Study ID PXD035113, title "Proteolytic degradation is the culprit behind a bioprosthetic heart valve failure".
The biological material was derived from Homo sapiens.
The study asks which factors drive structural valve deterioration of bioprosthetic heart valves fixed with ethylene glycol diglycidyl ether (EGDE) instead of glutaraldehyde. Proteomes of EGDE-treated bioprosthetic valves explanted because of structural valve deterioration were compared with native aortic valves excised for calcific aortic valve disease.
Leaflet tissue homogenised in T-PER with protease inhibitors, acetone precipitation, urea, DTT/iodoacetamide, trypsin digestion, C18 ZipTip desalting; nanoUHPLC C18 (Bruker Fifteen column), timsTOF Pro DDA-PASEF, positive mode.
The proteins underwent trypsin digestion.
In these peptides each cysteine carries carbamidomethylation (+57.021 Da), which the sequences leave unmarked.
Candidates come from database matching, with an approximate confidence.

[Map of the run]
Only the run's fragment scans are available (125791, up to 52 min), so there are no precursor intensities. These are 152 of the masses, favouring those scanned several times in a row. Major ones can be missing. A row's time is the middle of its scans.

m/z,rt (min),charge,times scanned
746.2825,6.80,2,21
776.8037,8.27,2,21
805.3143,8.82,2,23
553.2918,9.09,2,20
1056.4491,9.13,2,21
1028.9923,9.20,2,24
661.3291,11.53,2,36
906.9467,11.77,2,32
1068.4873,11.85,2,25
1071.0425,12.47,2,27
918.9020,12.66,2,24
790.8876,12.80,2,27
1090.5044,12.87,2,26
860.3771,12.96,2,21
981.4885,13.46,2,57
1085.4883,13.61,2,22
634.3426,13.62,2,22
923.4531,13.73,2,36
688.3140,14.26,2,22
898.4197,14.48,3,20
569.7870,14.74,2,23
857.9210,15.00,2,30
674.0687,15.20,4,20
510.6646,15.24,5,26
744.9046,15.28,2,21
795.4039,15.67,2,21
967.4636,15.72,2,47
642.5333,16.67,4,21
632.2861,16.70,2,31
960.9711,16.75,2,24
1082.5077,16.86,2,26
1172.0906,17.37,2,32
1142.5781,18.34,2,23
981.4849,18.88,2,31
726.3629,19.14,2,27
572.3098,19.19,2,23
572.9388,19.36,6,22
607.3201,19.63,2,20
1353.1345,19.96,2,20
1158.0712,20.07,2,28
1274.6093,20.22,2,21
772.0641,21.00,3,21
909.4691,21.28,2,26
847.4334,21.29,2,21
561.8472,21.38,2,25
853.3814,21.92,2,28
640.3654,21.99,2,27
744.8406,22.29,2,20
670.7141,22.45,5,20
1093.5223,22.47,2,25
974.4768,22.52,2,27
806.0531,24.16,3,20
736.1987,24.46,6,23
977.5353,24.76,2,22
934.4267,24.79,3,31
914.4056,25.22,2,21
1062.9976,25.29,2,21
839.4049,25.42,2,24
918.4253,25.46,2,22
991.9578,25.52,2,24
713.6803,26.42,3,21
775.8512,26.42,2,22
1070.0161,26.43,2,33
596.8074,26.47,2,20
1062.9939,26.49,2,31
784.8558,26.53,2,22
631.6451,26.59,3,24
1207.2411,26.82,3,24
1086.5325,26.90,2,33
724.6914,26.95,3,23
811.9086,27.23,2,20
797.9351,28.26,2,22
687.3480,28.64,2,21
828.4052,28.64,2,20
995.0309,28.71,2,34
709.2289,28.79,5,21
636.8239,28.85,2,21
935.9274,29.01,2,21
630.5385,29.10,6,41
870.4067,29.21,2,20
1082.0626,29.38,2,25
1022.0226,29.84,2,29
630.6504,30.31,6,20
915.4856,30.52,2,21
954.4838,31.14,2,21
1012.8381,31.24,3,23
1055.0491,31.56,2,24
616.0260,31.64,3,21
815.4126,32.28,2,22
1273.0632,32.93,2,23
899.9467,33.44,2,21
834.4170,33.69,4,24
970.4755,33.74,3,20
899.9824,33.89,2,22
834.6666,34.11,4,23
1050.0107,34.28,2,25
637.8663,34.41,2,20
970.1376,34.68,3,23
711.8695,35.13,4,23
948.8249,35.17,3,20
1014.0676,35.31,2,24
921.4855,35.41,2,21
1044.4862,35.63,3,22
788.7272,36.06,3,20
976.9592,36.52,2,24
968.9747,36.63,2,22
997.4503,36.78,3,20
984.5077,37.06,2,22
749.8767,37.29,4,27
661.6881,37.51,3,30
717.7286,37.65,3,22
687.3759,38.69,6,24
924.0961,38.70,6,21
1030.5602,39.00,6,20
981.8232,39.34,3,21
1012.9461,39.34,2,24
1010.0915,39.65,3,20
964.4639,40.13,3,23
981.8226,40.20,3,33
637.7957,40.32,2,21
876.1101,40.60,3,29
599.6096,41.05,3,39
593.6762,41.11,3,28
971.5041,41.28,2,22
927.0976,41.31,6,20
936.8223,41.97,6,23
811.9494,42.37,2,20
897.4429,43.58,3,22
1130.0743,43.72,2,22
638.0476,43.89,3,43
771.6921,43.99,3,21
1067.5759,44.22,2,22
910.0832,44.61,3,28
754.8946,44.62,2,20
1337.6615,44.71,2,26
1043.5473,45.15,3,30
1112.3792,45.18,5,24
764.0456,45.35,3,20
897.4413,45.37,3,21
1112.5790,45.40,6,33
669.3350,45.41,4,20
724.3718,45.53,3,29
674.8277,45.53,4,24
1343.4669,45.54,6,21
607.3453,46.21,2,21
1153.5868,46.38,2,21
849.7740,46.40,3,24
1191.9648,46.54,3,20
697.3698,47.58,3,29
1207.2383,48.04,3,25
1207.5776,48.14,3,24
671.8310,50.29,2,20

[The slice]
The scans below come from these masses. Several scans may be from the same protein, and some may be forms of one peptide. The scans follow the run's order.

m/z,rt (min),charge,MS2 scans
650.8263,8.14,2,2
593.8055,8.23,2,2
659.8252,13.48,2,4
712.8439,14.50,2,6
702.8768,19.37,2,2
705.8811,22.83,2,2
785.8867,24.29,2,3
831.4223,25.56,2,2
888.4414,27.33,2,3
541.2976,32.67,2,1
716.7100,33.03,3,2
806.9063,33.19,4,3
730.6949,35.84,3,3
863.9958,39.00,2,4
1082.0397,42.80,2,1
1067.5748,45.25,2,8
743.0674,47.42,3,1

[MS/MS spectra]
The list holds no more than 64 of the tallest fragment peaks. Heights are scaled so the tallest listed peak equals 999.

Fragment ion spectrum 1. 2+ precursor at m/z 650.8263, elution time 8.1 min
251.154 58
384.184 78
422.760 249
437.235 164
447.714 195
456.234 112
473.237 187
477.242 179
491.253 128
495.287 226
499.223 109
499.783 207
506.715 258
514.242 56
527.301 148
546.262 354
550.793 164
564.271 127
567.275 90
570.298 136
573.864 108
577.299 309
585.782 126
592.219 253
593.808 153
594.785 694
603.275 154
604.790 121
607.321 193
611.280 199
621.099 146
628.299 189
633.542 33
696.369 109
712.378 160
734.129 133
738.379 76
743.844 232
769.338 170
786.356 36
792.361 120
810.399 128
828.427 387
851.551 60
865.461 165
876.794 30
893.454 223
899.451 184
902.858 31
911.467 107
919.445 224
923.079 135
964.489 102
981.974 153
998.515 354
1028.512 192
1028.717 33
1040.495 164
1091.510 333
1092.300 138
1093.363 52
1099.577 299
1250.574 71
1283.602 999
Assignments: 384.184 -> b4-18 | 447.714 -> b9-17^2 | 456.234 -> b9^2 | 473.237 -> b5 | 491.253 -> y4 | 607.321 -> y11^2 | 611.280 -> y5-17 | 628.299 -> y5 | 810.399 -> b8 | 828.427 -> y7 | 893.454 -> b9-18 | 899.451 -> y8 | 911.467 -> b9 | 998.515 -> y9 | 1040.495 -> b10 | 1099.577 -> y10
Interpretation: SNTVASLHTEKN
Probability correct: 0.99
Source protein: Apolipoprotein B-100 (APOB, P04114)

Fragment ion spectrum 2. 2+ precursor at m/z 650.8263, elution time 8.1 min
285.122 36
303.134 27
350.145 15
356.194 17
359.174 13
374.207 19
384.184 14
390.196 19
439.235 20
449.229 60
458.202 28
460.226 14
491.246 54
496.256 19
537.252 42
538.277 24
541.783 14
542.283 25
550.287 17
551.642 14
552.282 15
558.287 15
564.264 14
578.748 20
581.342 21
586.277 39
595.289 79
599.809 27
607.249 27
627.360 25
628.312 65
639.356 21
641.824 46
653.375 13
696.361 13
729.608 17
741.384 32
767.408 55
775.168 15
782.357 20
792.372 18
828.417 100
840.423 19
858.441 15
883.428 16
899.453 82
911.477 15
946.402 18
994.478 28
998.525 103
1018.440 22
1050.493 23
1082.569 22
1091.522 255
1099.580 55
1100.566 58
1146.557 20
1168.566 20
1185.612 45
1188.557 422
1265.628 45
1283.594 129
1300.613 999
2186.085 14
The same precursor as scan 1 and at about the same time. The peaks in common include that scan's y4, y5, y7, y8, y9 and y10.
Assignments: 285.122 -> b3-18 | 303.134 -> b3 | 384.184 -> b4-18 | 390.196 -> y3 | 491.246 -> y4 | 541.783 -> y10-17^2 | 550.287 -> y10^2 | 628.312 -> y5 | 641.824 -> precursor-18^2 | 741.384 -> y6 | 828.417 -> y7 | 899.453 -> y8 | 998.525 -> y9 | 1099.580 -> y10
Interpretation: SNTVASLHTEKN
Probability correct: 0.99
Source protein: Apolipoprotein B-100 (APOB, P04114)

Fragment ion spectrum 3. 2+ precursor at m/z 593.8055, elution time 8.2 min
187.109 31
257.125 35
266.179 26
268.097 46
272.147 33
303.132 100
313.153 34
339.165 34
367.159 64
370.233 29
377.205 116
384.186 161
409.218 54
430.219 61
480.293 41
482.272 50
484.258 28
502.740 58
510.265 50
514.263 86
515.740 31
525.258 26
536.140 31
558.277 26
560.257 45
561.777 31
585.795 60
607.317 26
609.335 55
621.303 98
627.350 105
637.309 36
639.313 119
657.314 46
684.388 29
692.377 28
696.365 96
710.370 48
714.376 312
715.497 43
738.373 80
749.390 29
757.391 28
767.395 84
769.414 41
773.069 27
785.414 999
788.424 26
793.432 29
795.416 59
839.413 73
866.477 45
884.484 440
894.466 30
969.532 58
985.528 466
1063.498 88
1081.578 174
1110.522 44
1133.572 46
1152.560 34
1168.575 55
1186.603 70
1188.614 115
Compared with scan 1, the neutral mass is about 114.04 Da lighter. Shifted by that mass: that scan's y4 to 377.205 (y3 here), y5 to 514.263 (y4 here), y7 to 714.376 (y6 here), y8 to 785.414 (y7 here), y9 to 884.484 (y8 here).
Assignments: 303.132 -> b3 | 377.205 -> y3 | 384.186 -> b4-18 | 409.218 -> internal-ASLH | 484.258 -> y9-18^2 | 514.263 -> y4 | 560.257 -> b6 | 609.335 -> y5-18 | 627.350 -> y5 | 696.365 -> y6-18 | 714.376 -> y6 | 767.395 -> y7-18 | 785.414 -> y7 | 866.477 -> y8-18 | 884.484 -> y8 | 985.528 -> y9 | 1081.578 -> y10-18 | 1186.603 -> precursor
Interpretation: SNTVASLHTEK
Probability correct: 0.99
Source protein: Apolipoprotein B-100 (APOB, P04114)

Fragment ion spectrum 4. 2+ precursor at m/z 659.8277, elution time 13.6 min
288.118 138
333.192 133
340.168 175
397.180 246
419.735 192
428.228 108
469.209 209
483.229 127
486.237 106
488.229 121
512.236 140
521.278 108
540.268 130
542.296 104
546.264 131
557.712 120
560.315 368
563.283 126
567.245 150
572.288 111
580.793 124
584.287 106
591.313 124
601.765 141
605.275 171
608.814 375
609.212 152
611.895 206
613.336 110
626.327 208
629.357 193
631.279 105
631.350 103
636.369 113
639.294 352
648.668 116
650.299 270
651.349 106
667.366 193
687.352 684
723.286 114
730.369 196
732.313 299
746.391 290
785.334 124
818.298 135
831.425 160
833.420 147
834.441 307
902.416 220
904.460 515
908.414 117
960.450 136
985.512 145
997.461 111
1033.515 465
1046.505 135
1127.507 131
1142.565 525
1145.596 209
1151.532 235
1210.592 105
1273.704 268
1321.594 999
Assignments: 333.192 -> y3 | 397.180 -> b4-18 | 469.209 -> b5-17 | 486.237 -> b5 | 542.296 -> y5-18 | 560.315 -> y5 | 572.288 -> y10-17^2 | 580.793 -> y10^2 | 746.391 -> y6 | 833.420 -> y7 | 904.460 -> y8 | 1127.507 -> b11-17 | 1142.565 -> y10-18
Interpretation: SAQQASWQVSAR
Probability correct: 0.99
Source protein: Apolipoprotein B-100 (APOB, P04114)

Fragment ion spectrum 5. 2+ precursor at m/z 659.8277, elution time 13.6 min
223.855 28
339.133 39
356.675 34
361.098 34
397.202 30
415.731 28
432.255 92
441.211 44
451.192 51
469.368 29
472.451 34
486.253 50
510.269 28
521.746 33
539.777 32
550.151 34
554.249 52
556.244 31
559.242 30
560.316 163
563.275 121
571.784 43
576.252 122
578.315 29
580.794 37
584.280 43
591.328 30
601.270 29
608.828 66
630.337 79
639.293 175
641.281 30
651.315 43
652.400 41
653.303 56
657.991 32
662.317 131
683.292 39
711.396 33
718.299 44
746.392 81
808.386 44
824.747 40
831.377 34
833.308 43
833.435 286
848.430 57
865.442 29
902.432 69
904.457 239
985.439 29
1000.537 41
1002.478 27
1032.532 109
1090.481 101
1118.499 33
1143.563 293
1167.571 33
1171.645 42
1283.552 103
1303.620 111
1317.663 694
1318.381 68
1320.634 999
The same precursor as scan 4 and at about the same time. Shared peaks include that scan's y5, y6, y7, y8 and y10^2.
Assignments: 432.255 -> y4 | 556.244 -> b6-17 | 560.316 -> y5 | 571.784 -> y10-18^2 | 580.794 -> y10^2 | 651.315 -> precursor-17^2 | 746.392 -> y6 | 833.435 -> y7 | 904.457 -> y8 | 1032.532 -> y9 | 1143.563 -> y10-17
Interpretation: SAQQASWQVSAR
Probability correct: 0.99
Source protein: Apolipoprotein B-100 (APOB, P04114)

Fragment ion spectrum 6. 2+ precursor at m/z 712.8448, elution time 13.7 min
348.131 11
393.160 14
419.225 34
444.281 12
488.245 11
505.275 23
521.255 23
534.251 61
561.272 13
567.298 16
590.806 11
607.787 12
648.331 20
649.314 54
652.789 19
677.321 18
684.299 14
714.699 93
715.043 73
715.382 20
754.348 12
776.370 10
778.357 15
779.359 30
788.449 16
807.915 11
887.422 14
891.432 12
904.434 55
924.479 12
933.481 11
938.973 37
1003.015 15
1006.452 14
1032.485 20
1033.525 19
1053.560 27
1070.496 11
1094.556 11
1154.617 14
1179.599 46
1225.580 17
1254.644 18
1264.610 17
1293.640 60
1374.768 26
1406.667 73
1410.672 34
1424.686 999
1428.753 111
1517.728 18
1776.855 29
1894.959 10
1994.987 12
Assignments: 393.160 -> b3 | 419.225 -> y4 | 521.255 -> b4 | 534.251 -> y5 | 649.314 -> b5 | 776.370 -> y7 | 778.357 -> b6 | 887.422 -> y8-17 | 891.432 -> b7 | 904.434 -> y8 | 1006.452 -> b8 | 1179.599 -> y10 | 1293.640 -> y11 | 1424.686 -> precursor
Interpretation: MNFKQELN[Deamidated]GNTK
Probability correct: 0.99
Source protein: Apolipoprotein B-100 (APOB, P04114)

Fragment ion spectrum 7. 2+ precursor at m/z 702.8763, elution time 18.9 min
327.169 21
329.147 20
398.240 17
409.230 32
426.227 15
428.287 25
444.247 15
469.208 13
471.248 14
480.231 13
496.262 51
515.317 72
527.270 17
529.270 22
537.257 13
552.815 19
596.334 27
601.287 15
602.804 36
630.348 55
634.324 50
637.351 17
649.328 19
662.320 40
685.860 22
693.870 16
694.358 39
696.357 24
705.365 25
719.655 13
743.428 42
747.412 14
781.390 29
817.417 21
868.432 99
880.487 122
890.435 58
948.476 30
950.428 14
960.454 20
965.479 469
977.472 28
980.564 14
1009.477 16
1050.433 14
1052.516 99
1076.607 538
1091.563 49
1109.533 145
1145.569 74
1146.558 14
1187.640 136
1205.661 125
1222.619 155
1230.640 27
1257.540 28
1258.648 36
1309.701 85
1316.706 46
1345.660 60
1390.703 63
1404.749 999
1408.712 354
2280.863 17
Assignments: 329.147 -> b3 | 428.287 -> y4 | 480.231 -> b9-18^2 | 515.317 -> y5 | 630.348 -> y6 | 649.328 -> internal-PVHLDS | 662.320 -> b6 | 693.870 -> precursor-18^2 | 694.358 -> precursor-17^2 | 743.428 -> y7 | 880.487 -> y8 | 890.435 -> b8 | 960.454 -> b9-17 | 977.472 -> b9 | 1076.607 -> y10 | 1145.569 -> b11 | 1187.640 -> y11-18 | 1205.661 -> y11 | 1258.648 -> b12 | 1316.706 -> y12-17 | 1404.749 -> precursor
Interpretation: AQEPVHLDSPAIK
Probability correct: 0.99
Source protein: Alpha-1B-glycoprotein (A1BG, P04217)

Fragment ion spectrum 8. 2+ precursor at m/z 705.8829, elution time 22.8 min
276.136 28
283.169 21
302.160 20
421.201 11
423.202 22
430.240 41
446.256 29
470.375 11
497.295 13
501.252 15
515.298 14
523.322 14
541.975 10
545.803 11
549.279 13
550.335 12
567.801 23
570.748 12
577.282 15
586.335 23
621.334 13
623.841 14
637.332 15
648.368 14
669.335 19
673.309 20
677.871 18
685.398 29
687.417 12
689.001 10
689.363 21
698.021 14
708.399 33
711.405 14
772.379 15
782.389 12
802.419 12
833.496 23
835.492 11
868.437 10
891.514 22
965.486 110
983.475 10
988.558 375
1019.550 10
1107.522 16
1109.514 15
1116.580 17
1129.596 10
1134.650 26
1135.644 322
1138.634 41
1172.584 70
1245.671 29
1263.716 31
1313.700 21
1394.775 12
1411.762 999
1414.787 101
Assignments: 276.136 -> b2 | 423.202 -> b3 | 446.256 -> y8^2 | 550.335 -> internal-PGKPGI | 577.282 -> b5 | 623.841 -> y11-17^2 | 689.363 -> y6-17 | 802.419 -> b7 | 891.514 -> y8 | 988.558 -> y9 | 1135.644 -> y10 | 1245.671 -> y11-18
Interpretation: FQFPGKPGIYTR
Probability correct: 0.90
Source protein: Apolipoprotein B-100 (APOB, P04114)

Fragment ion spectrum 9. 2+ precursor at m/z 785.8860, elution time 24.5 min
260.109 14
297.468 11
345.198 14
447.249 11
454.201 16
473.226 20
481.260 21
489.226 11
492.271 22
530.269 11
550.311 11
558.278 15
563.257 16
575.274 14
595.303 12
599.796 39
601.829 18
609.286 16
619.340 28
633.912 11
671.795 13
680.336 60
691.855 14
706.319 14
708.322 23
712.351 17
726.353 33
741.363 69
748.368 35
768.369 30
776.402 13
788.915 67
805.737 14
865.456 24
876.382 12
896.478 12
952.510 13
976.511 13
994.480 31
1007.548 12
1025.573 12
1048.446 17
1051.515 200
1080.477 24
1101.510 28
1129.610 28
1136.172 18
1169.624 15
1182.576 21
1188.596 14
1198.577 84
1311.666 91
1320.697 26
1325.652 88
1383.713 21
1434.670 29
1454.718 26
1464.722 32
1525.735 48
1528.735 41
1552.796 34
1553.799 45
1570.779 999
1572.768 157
Assignments: 260.109 -> b3 | 473.226 -> b10-17^2 | 599.796 -> y11^2 | 680.336 -> y6 | 691.855 -> y13^2 | 706.319 -> b7 | 748.368 -> y14-18^2 | 865.456 -> y8 | 994.480 -> y9 | 1051.515 -> y10 | 1198.577 -> y11 | 1311.666 -> y12
Interpretation: GMALFGEGKAEFTGR
Probability correct: 0.99
Source protein: Apolipoprotein B-100 (APOB, P04114)

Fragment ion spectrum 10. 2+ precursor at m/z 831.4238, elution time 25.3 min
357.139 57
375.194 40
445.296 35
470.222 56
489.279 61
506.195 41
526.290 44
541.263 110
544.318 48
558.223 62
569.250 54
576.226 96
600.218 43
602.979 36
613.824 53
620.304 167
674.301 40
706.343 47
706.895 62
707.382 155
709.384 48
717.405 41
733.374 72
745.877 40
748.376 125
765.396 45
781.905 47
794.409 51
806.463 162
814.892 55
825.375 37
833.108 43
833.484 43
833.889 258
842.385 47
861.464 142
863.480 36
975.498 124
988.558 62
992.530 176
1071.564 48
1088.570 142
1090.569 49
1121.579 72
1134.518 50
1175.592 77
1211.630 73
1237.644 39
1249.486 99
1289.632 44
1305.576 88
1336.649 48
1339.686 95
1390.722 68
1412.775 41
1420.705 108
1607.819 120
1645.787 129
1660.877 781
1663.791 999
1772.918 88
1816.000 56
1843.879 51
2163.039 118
Assignments: 541.263 -> b5 | 544.318 -> y5 | 707.382 -> y6 | 806.463 -> y7 | 975.498 -> y8-17 | 992.530 -> y8 | 1121.579 -> y9 | 1175.592 -> y10-17 | 1289.632 -> y11-17 | 1420.705 -> y12
Interpretation: LQNNAEWVYQGAIR
Probability correct: 0.90
Source protein: Apolipoprotein B-100 (APOB, P04114)

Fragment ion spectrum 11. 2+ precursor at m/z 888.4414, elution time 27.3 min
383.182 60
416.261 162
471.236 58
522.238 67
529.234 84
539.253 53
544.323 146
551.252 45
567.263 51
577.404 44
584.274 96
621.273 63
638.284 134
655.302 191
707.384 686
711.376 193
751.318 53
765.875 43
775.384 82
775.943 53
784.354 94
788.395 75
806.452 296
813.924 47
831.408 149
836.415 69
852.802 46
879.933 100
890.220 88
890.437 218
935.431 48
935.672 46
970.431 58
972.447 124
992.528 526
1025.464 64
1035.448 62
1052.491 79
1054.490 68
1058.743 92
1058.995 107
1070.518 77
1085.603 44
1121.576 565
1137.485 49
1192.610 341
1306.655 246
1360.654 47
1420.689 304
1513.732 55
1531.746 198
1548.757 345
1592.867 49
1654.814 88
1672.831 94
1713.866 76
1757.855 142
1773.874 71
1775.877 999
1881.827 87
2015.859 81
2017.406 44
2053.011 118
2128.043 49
Relative to scan 10, this peptide measures about 114.04 Da heavier. Recurring here: scan 10's y5, y6, y7, y8, y9 and y12.
Assignments: 416.261 -> y4 | 544.323 -> y5 | 584.274 -> b5 | 638.284 -> b6-17 | 707.384 -> y6 | 765.875 -> y13-18^2 | 784.354 -> b7 | 806.452 -> y7 | 831.408 -> y14^2 | 879.933 -> precursor-17^2 | 970.431 -> b8 | 992.528 -> y8 | 1052.491 -> b9-17 | 1121.576 -> y9 | 1192.610 -> y10 | 1306.655 -> y11 | 1420.689 -> y12 | 1531.746 -> y13-17 | 1548.757 -> y13 | 1775.877 -> precursor
Interpretation: NLQNNAEWVYQGAIR
Probability correct: 0.99
Source protein: Apolipoprotein B-100 (APOB, P04114)

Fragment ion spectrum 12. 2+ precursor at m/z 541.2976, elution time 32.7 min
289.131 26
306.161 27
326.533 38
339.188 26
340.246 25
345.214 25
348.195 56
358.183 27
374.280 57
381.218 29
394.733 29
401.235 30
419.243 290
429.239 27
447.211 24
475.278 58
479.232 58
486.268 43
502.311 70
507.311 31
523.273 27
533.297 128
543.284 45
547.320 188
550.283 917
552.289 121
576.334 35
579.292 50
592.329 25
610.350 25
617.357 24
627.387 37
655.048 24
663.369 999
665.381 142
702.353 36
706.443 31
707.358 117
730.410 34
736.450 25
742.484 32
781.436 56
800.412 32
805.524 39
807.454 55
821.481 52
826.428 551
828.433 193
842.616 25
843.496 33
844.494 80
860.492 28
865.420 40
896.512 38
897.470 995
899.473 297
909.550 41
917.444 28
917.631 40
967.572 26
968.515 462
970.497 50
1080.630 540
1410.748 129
Assignments: 289.131 -> y2-17 | 306.161 -> y2 | 348.195 -> internal-AYL | 401.235 -> y3-18 | 419.243 -> y3 | 479.232 -> internal-AYLM | 550.283 -> y4 | 663.369 -> y5 | 826.428 -> y6 | 897.470 -> y7 | 968.515 -> y8
Interpretation: LAAYLMLMR
Probability correct: 0.99
Source protein: Apolipoprotein B-100 (APOB, P04114)

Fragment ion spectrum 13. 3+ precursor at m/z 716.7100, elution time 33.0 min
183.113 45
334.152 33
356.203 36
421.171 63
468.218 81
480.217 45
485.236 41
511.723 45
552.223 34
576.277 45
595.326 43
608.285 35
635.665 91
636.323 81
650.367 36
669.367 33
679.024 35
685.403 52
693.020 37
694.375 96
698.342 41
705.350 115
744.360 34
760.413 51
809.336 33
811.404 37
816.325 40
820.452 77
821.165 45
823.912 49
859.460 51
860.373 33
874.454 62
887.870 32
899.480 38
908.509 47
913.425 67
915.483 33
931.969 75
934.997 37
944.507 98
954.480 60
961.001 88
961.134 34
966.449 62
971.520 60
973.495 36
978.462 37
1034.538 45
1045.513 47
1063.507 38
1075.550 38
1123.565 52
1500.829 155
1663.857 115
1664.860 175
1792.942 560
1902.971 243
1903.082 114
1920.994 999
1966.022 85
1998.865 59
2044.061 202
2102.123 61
Assignments: 421.171 -> internal-QEY | 485.236 -> b4 | 694.375 -> y13^2 | 744.360 -> b6-17 | 961.001 -> y17^2 | 973.495 -> y9 | 1500.829 -> y14 | 1792.942 -> y16 | 1902.971 -> y17-18 | 1920.994 -> y17
Interpretation: NIQEYLSILTDPDGKGKEK
Probability correct: 0.90
Source protein: Apolipoprotein B-100 (APOB, P04114)

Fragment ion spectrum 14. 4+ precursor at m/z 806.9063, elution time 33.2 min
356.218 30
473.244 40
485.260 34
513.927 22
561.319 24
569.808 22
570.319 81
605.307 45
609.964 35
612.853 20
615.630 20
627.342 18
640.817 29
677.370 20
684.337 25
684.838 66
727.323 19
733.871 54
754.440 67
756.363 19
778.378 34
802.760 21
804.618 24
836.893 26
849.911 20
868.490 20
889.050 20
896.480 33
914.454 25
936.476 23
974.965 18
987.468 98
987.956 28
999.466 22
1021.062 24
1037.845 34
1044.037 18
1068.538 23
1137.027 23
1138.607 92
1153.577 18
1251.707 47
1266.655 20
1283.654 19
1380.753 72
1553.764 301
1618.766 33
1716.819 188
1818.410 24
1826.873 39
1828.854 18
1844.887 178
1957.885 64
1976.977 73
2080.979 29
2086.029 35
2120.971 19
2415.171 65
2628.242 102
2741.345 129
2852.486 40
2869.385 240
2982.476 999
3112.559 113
Assignments: 356.218 -> b3 | 473.244 -> y7^2 | 485.260 -> b4 | 569.808 -> b10^2 | 605.307 -> y9^2 | 615.630 -> y15^3 | 640.817 -> y10^2 | 684.337 -> y11^2 | 733.871 -> y12^2 | 754.440 -> b6 | 849.911 -> y14-18^2 | 987.468 -> y16^2 | 1037.845 -> y26^3 | 1137.027 -> y19^2 | 1138.607 -> b10 | 1251.707 -> b11 | 1380.753 -> b12 | 1553.764 -> y13 | 1716.819 -> y14 | 1826.873 -> y15-18 | 1844.887 -> y15 | 2869.385 -> y24 | 2982.476 -> y25
Interpretation: LELELRPTGEIEQYSVSATYELQREDR
Probability correct: 0.99
Source protein: Apolipoprotein B-100 (APOB, P04114)

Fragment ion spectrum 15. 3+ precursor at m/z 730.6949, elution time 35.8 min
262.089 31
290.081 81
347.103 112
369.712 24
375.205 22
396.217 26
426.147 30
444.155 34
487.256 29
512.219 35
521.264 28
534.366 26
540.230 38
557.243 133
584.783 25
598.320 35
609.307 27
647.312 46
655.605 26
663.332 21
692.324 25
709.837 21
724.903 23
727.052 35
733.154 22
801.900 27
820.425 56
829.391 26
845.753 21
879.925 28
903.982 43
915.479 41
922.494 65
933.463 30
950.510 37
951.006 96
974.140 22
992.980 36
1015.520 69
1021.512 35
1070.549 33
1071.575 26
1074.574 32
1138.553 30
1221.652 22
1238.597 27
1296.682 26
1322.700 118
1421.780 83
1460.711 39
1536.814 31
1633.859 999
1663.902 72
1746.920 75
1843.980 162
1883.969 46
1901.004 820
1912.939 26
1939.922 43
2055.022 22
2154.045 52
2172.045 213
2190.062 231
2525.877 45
Assignments: 262.089 -> a2 | 290.081 -> b2 | 347.103 -> b3 | 426.147 -> b4-18 | 444.155 -> b4 | 557.243 -> b5 | 922.494 -> y16^2 | 951.006 -> y17^2 | 1015.520 -> y18^2 | 1074.574 -> y9 | 1221.652 -> y10 | 1322.700 -> y11 | 1421.780 -> y12 | 1633.859 -> y14 | 1746.920 -> y15 | 1843.980 -> y16 | 1883.969 -> y17-17 | 1901.004 -> y17
Interpretation: CEGPIPDVTFELLREGETK
Probability correct: 0.99
Source protein: Alpha-1B-glycoprotein (A1BG, P04217)

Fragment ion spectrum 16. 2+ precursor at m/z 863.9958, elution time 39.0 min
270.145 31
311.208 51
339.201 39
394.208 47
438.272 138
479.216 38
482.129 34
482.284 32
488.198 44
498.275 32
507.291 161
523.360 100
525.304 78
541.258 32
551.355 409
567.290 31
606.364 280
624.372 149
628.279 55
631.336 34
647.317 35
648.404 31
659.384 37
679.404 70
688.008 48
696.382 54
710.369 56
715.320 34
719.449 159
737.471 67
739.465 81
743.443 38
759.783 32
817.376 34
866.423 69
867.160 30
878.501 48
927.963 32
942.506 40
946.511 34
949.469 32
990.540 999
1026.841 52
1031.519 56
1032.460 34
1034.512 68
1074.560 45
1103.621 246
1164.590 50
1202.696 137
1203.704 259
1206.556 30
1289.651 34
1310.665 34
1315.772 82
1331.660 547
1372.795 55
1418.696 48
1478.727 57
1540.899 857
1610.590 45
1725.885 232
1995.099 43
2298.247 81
Assignments: 339.201 -> internal-PAGI | 394.208 -> b5-18 | 438.272 -> internal-PAGIV | 507.291 -> b6-18 | 525.304 -> b6 | 551.355 -> internal-PAGIVI | 606.364 -> b7-18 | 624.372 -> b7 | 659.384 -> y6 | 719.449 -> b8-18 | 990.540 -> y9 | 1103.621 -> y10 | 1202.696 -> y11 | 1315.772 -> y12 | 1372.795 -> y13 | 1540.899 -> y15
Interpretation: SVPAGIVIPSFQALTAR
Probability correct: 0.90
Source protein: Apolipoprotein B-100 (APOB, P04114)

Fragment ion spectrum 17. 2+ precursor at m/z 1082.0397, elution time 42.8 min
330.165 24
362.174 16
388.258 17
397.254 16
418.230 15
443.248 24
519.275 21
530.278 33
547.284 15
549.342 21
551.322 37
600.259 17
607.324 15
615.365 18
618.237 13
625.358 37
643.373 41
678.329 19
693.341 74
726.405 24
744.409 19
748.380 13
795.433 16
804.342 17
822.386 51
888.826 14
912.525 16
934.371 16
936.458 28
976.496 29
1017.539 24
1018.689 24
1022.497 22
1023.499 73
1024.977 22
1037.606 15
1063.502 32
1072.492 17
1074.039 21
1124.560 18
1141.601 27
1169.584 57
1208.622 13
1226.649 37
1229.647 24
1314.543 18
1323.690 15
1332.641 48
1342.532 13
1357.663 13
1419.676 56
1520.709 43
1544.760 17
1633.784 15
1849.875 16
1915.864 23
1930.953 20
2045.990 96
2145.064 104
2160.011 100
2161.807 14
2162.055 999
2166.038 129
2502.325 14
Assignments: 330.165 -> internal-SLE | 418.230 -> y4 | 443.248 -> b4 | 519.275 -> y5 | 530.278 -> b5 | 625.358 -> b6-18 | 643.373 -> b6 | 693.341 -> y7 | 726.405 -> b7-18 | 744.409 -> b7 | 822.386 -> y8 | 976.496 -> b9-18 | 1022.497 -> y10 | 1023.499 -> b19^2 | 1169.584 -> y11 | 1323.690 -> b12-18 | 1332.641 -> y12 | 1419.676 -> y13 | 1520.709 -> y14 | 1633.784 -> y15 | 1849.875 -> y17 | 1930.953 -> b18 | 2045.990 -> b19
Interpretation: LSLESLTSYFSIESSTKGDV
Probability correct: 0.99
Source protein: Apolipoprotein B-100 (APOB, P04114)

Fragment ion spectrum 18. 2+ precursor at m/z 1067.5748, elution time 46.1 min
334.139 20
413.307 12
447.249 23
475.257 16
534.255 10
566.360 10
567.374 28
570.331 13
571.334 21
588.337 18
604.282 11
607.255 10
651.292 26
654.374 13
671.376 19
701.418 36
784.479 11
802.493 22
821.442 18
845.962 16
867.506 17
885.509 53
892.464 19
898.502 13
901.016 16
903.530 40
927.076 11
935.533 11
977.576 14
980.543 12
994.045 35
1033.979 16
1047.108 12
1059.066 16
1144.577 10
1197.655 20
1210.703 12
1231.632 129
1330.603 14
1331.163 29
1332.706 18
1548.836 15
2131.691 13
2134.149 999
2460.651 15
Assignments: 334.139 -> y2 | 475.257 -> b4 | 534.255 -> y4 | 570.331 -> b5-18 | 588.337 -> b5 | 701.418 -> b6 | 821.442 -> y14-18^2 | 885.509 -> b8-18 | 901.016 -> b16^2 | 903.530 -> b8 | 994.045 -> b17^2 | 1059.066 -> precursor-17^2 | 1210.703 -> b11 | 1231.632 -> y10 | 1332.706 -> y11 | 2134.149 -> precursor
Interpretation: LPYTIITTPPLKDFSLWE
Probability correct: 0.99
Source protein: Apolipoprotein B-100 (APOB, P04114)

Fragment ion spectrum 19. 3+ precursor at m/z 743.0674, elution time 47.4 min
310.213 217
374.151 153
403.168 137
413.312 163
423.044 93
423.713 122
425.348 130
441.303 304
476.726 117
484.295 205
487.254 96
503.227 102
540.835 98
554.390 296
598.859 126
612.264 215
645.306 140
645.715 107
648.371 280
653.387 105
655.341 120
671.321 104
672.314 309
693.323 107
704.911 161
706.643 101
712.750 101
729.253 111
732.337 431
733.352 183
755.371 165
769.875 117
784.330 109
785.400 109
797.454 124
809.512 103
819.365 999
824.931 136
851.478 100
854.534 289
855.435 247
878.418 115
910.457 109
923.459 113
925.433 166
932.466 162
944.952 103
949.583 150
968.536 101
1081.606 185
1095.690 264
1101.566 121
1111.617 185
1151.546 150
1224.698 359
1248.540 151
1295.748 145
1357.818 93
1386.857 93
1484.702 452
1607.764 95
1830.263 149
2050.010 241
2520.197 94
Assignments: 310.213 -> b3-18 | 374.151 -> y3 | 413.312 -> a4 | 441.303 -> b4 | 554.390 -> b5 | 645.306 -> y6 | 732.337 -> y7 | 755.371 -> y8-64 | 819.365 -> y8 | 932.466 -> y9 | 949.583 -> b8-18 | 1224.698 -> b10 | 1295.748 -> b11
Interpretation: ITLIINWLQEALSSASLAHM[Oxidation]
Probability correct: 0.85
Competing matches: another sequence or form, 0.15
Source protein: Apolipoprotein B-100 (APOB, P04114)

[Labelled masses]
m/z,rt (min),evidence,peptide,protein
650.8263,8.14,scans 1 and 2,SNTVASLHTEKN,APOB
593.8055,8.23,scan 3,SNTVASLHTEK,APOB
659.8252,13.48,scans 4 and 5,SAQQASWQVSAR,APOB
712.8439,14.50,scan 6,MNFKQELN[Deamidated]GNTK,APOB
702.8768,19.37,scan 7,AQEPVHLDSPAIK,A1BG
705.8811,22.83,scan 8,FQFPGKPGIYTR,APOB
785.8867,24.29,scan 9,GMALFGEGKAEFTGR,APOB
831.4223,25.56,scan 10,LQNNAEWVYQGAIR,APOB
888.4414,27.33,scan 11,NLQNNAEWVYQGAIR,APOB
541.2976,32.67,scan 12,LAAYLMLMR,APOB
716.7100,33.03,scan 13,NIQEYLSILTDPDGKGKEK,APOB
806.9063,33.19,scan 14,LELELRPTGEIEQYSVSATYELQREDR,APOB
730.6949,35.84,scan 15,CEGPIPDVTFELLREGETK,A1BG
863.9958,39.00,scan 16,SVPAGIVIPSFQALTAR,APOB
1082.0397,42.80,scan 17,LSLESLTSYFSIESSTKGDV,APOB
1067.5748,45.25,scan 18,LPYTIITTPPLKDFSLWE,APOB
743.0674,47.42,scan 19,ITLIINWLQEALSSASLAHM[Oxidation],APOB

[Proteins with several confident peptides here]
- Scans 1, 2, 3, 4, 5, 6, 8, 9, 10, 11, 12, 13, 14, 16, 17, 18 and 19: 15 peptides of Apolipoprotein B-100 (APOB, P04114). These scans cover residues 559-567, 1001-1027, 2489-2508, 2854-2865, 3006-3020, 3081-3092, 3137-3154, 3438-3449, 3481-3500, 3870-3886, 4107-4121, 4202-4213 and 4447-4465 of its 4563 residues.
- Scans 7 and 15: 2 peptides of Alpha-1B-glycoprotein (A1BG, P04217). These scans cover residues 66-78 and 423-441 of its 495 residues.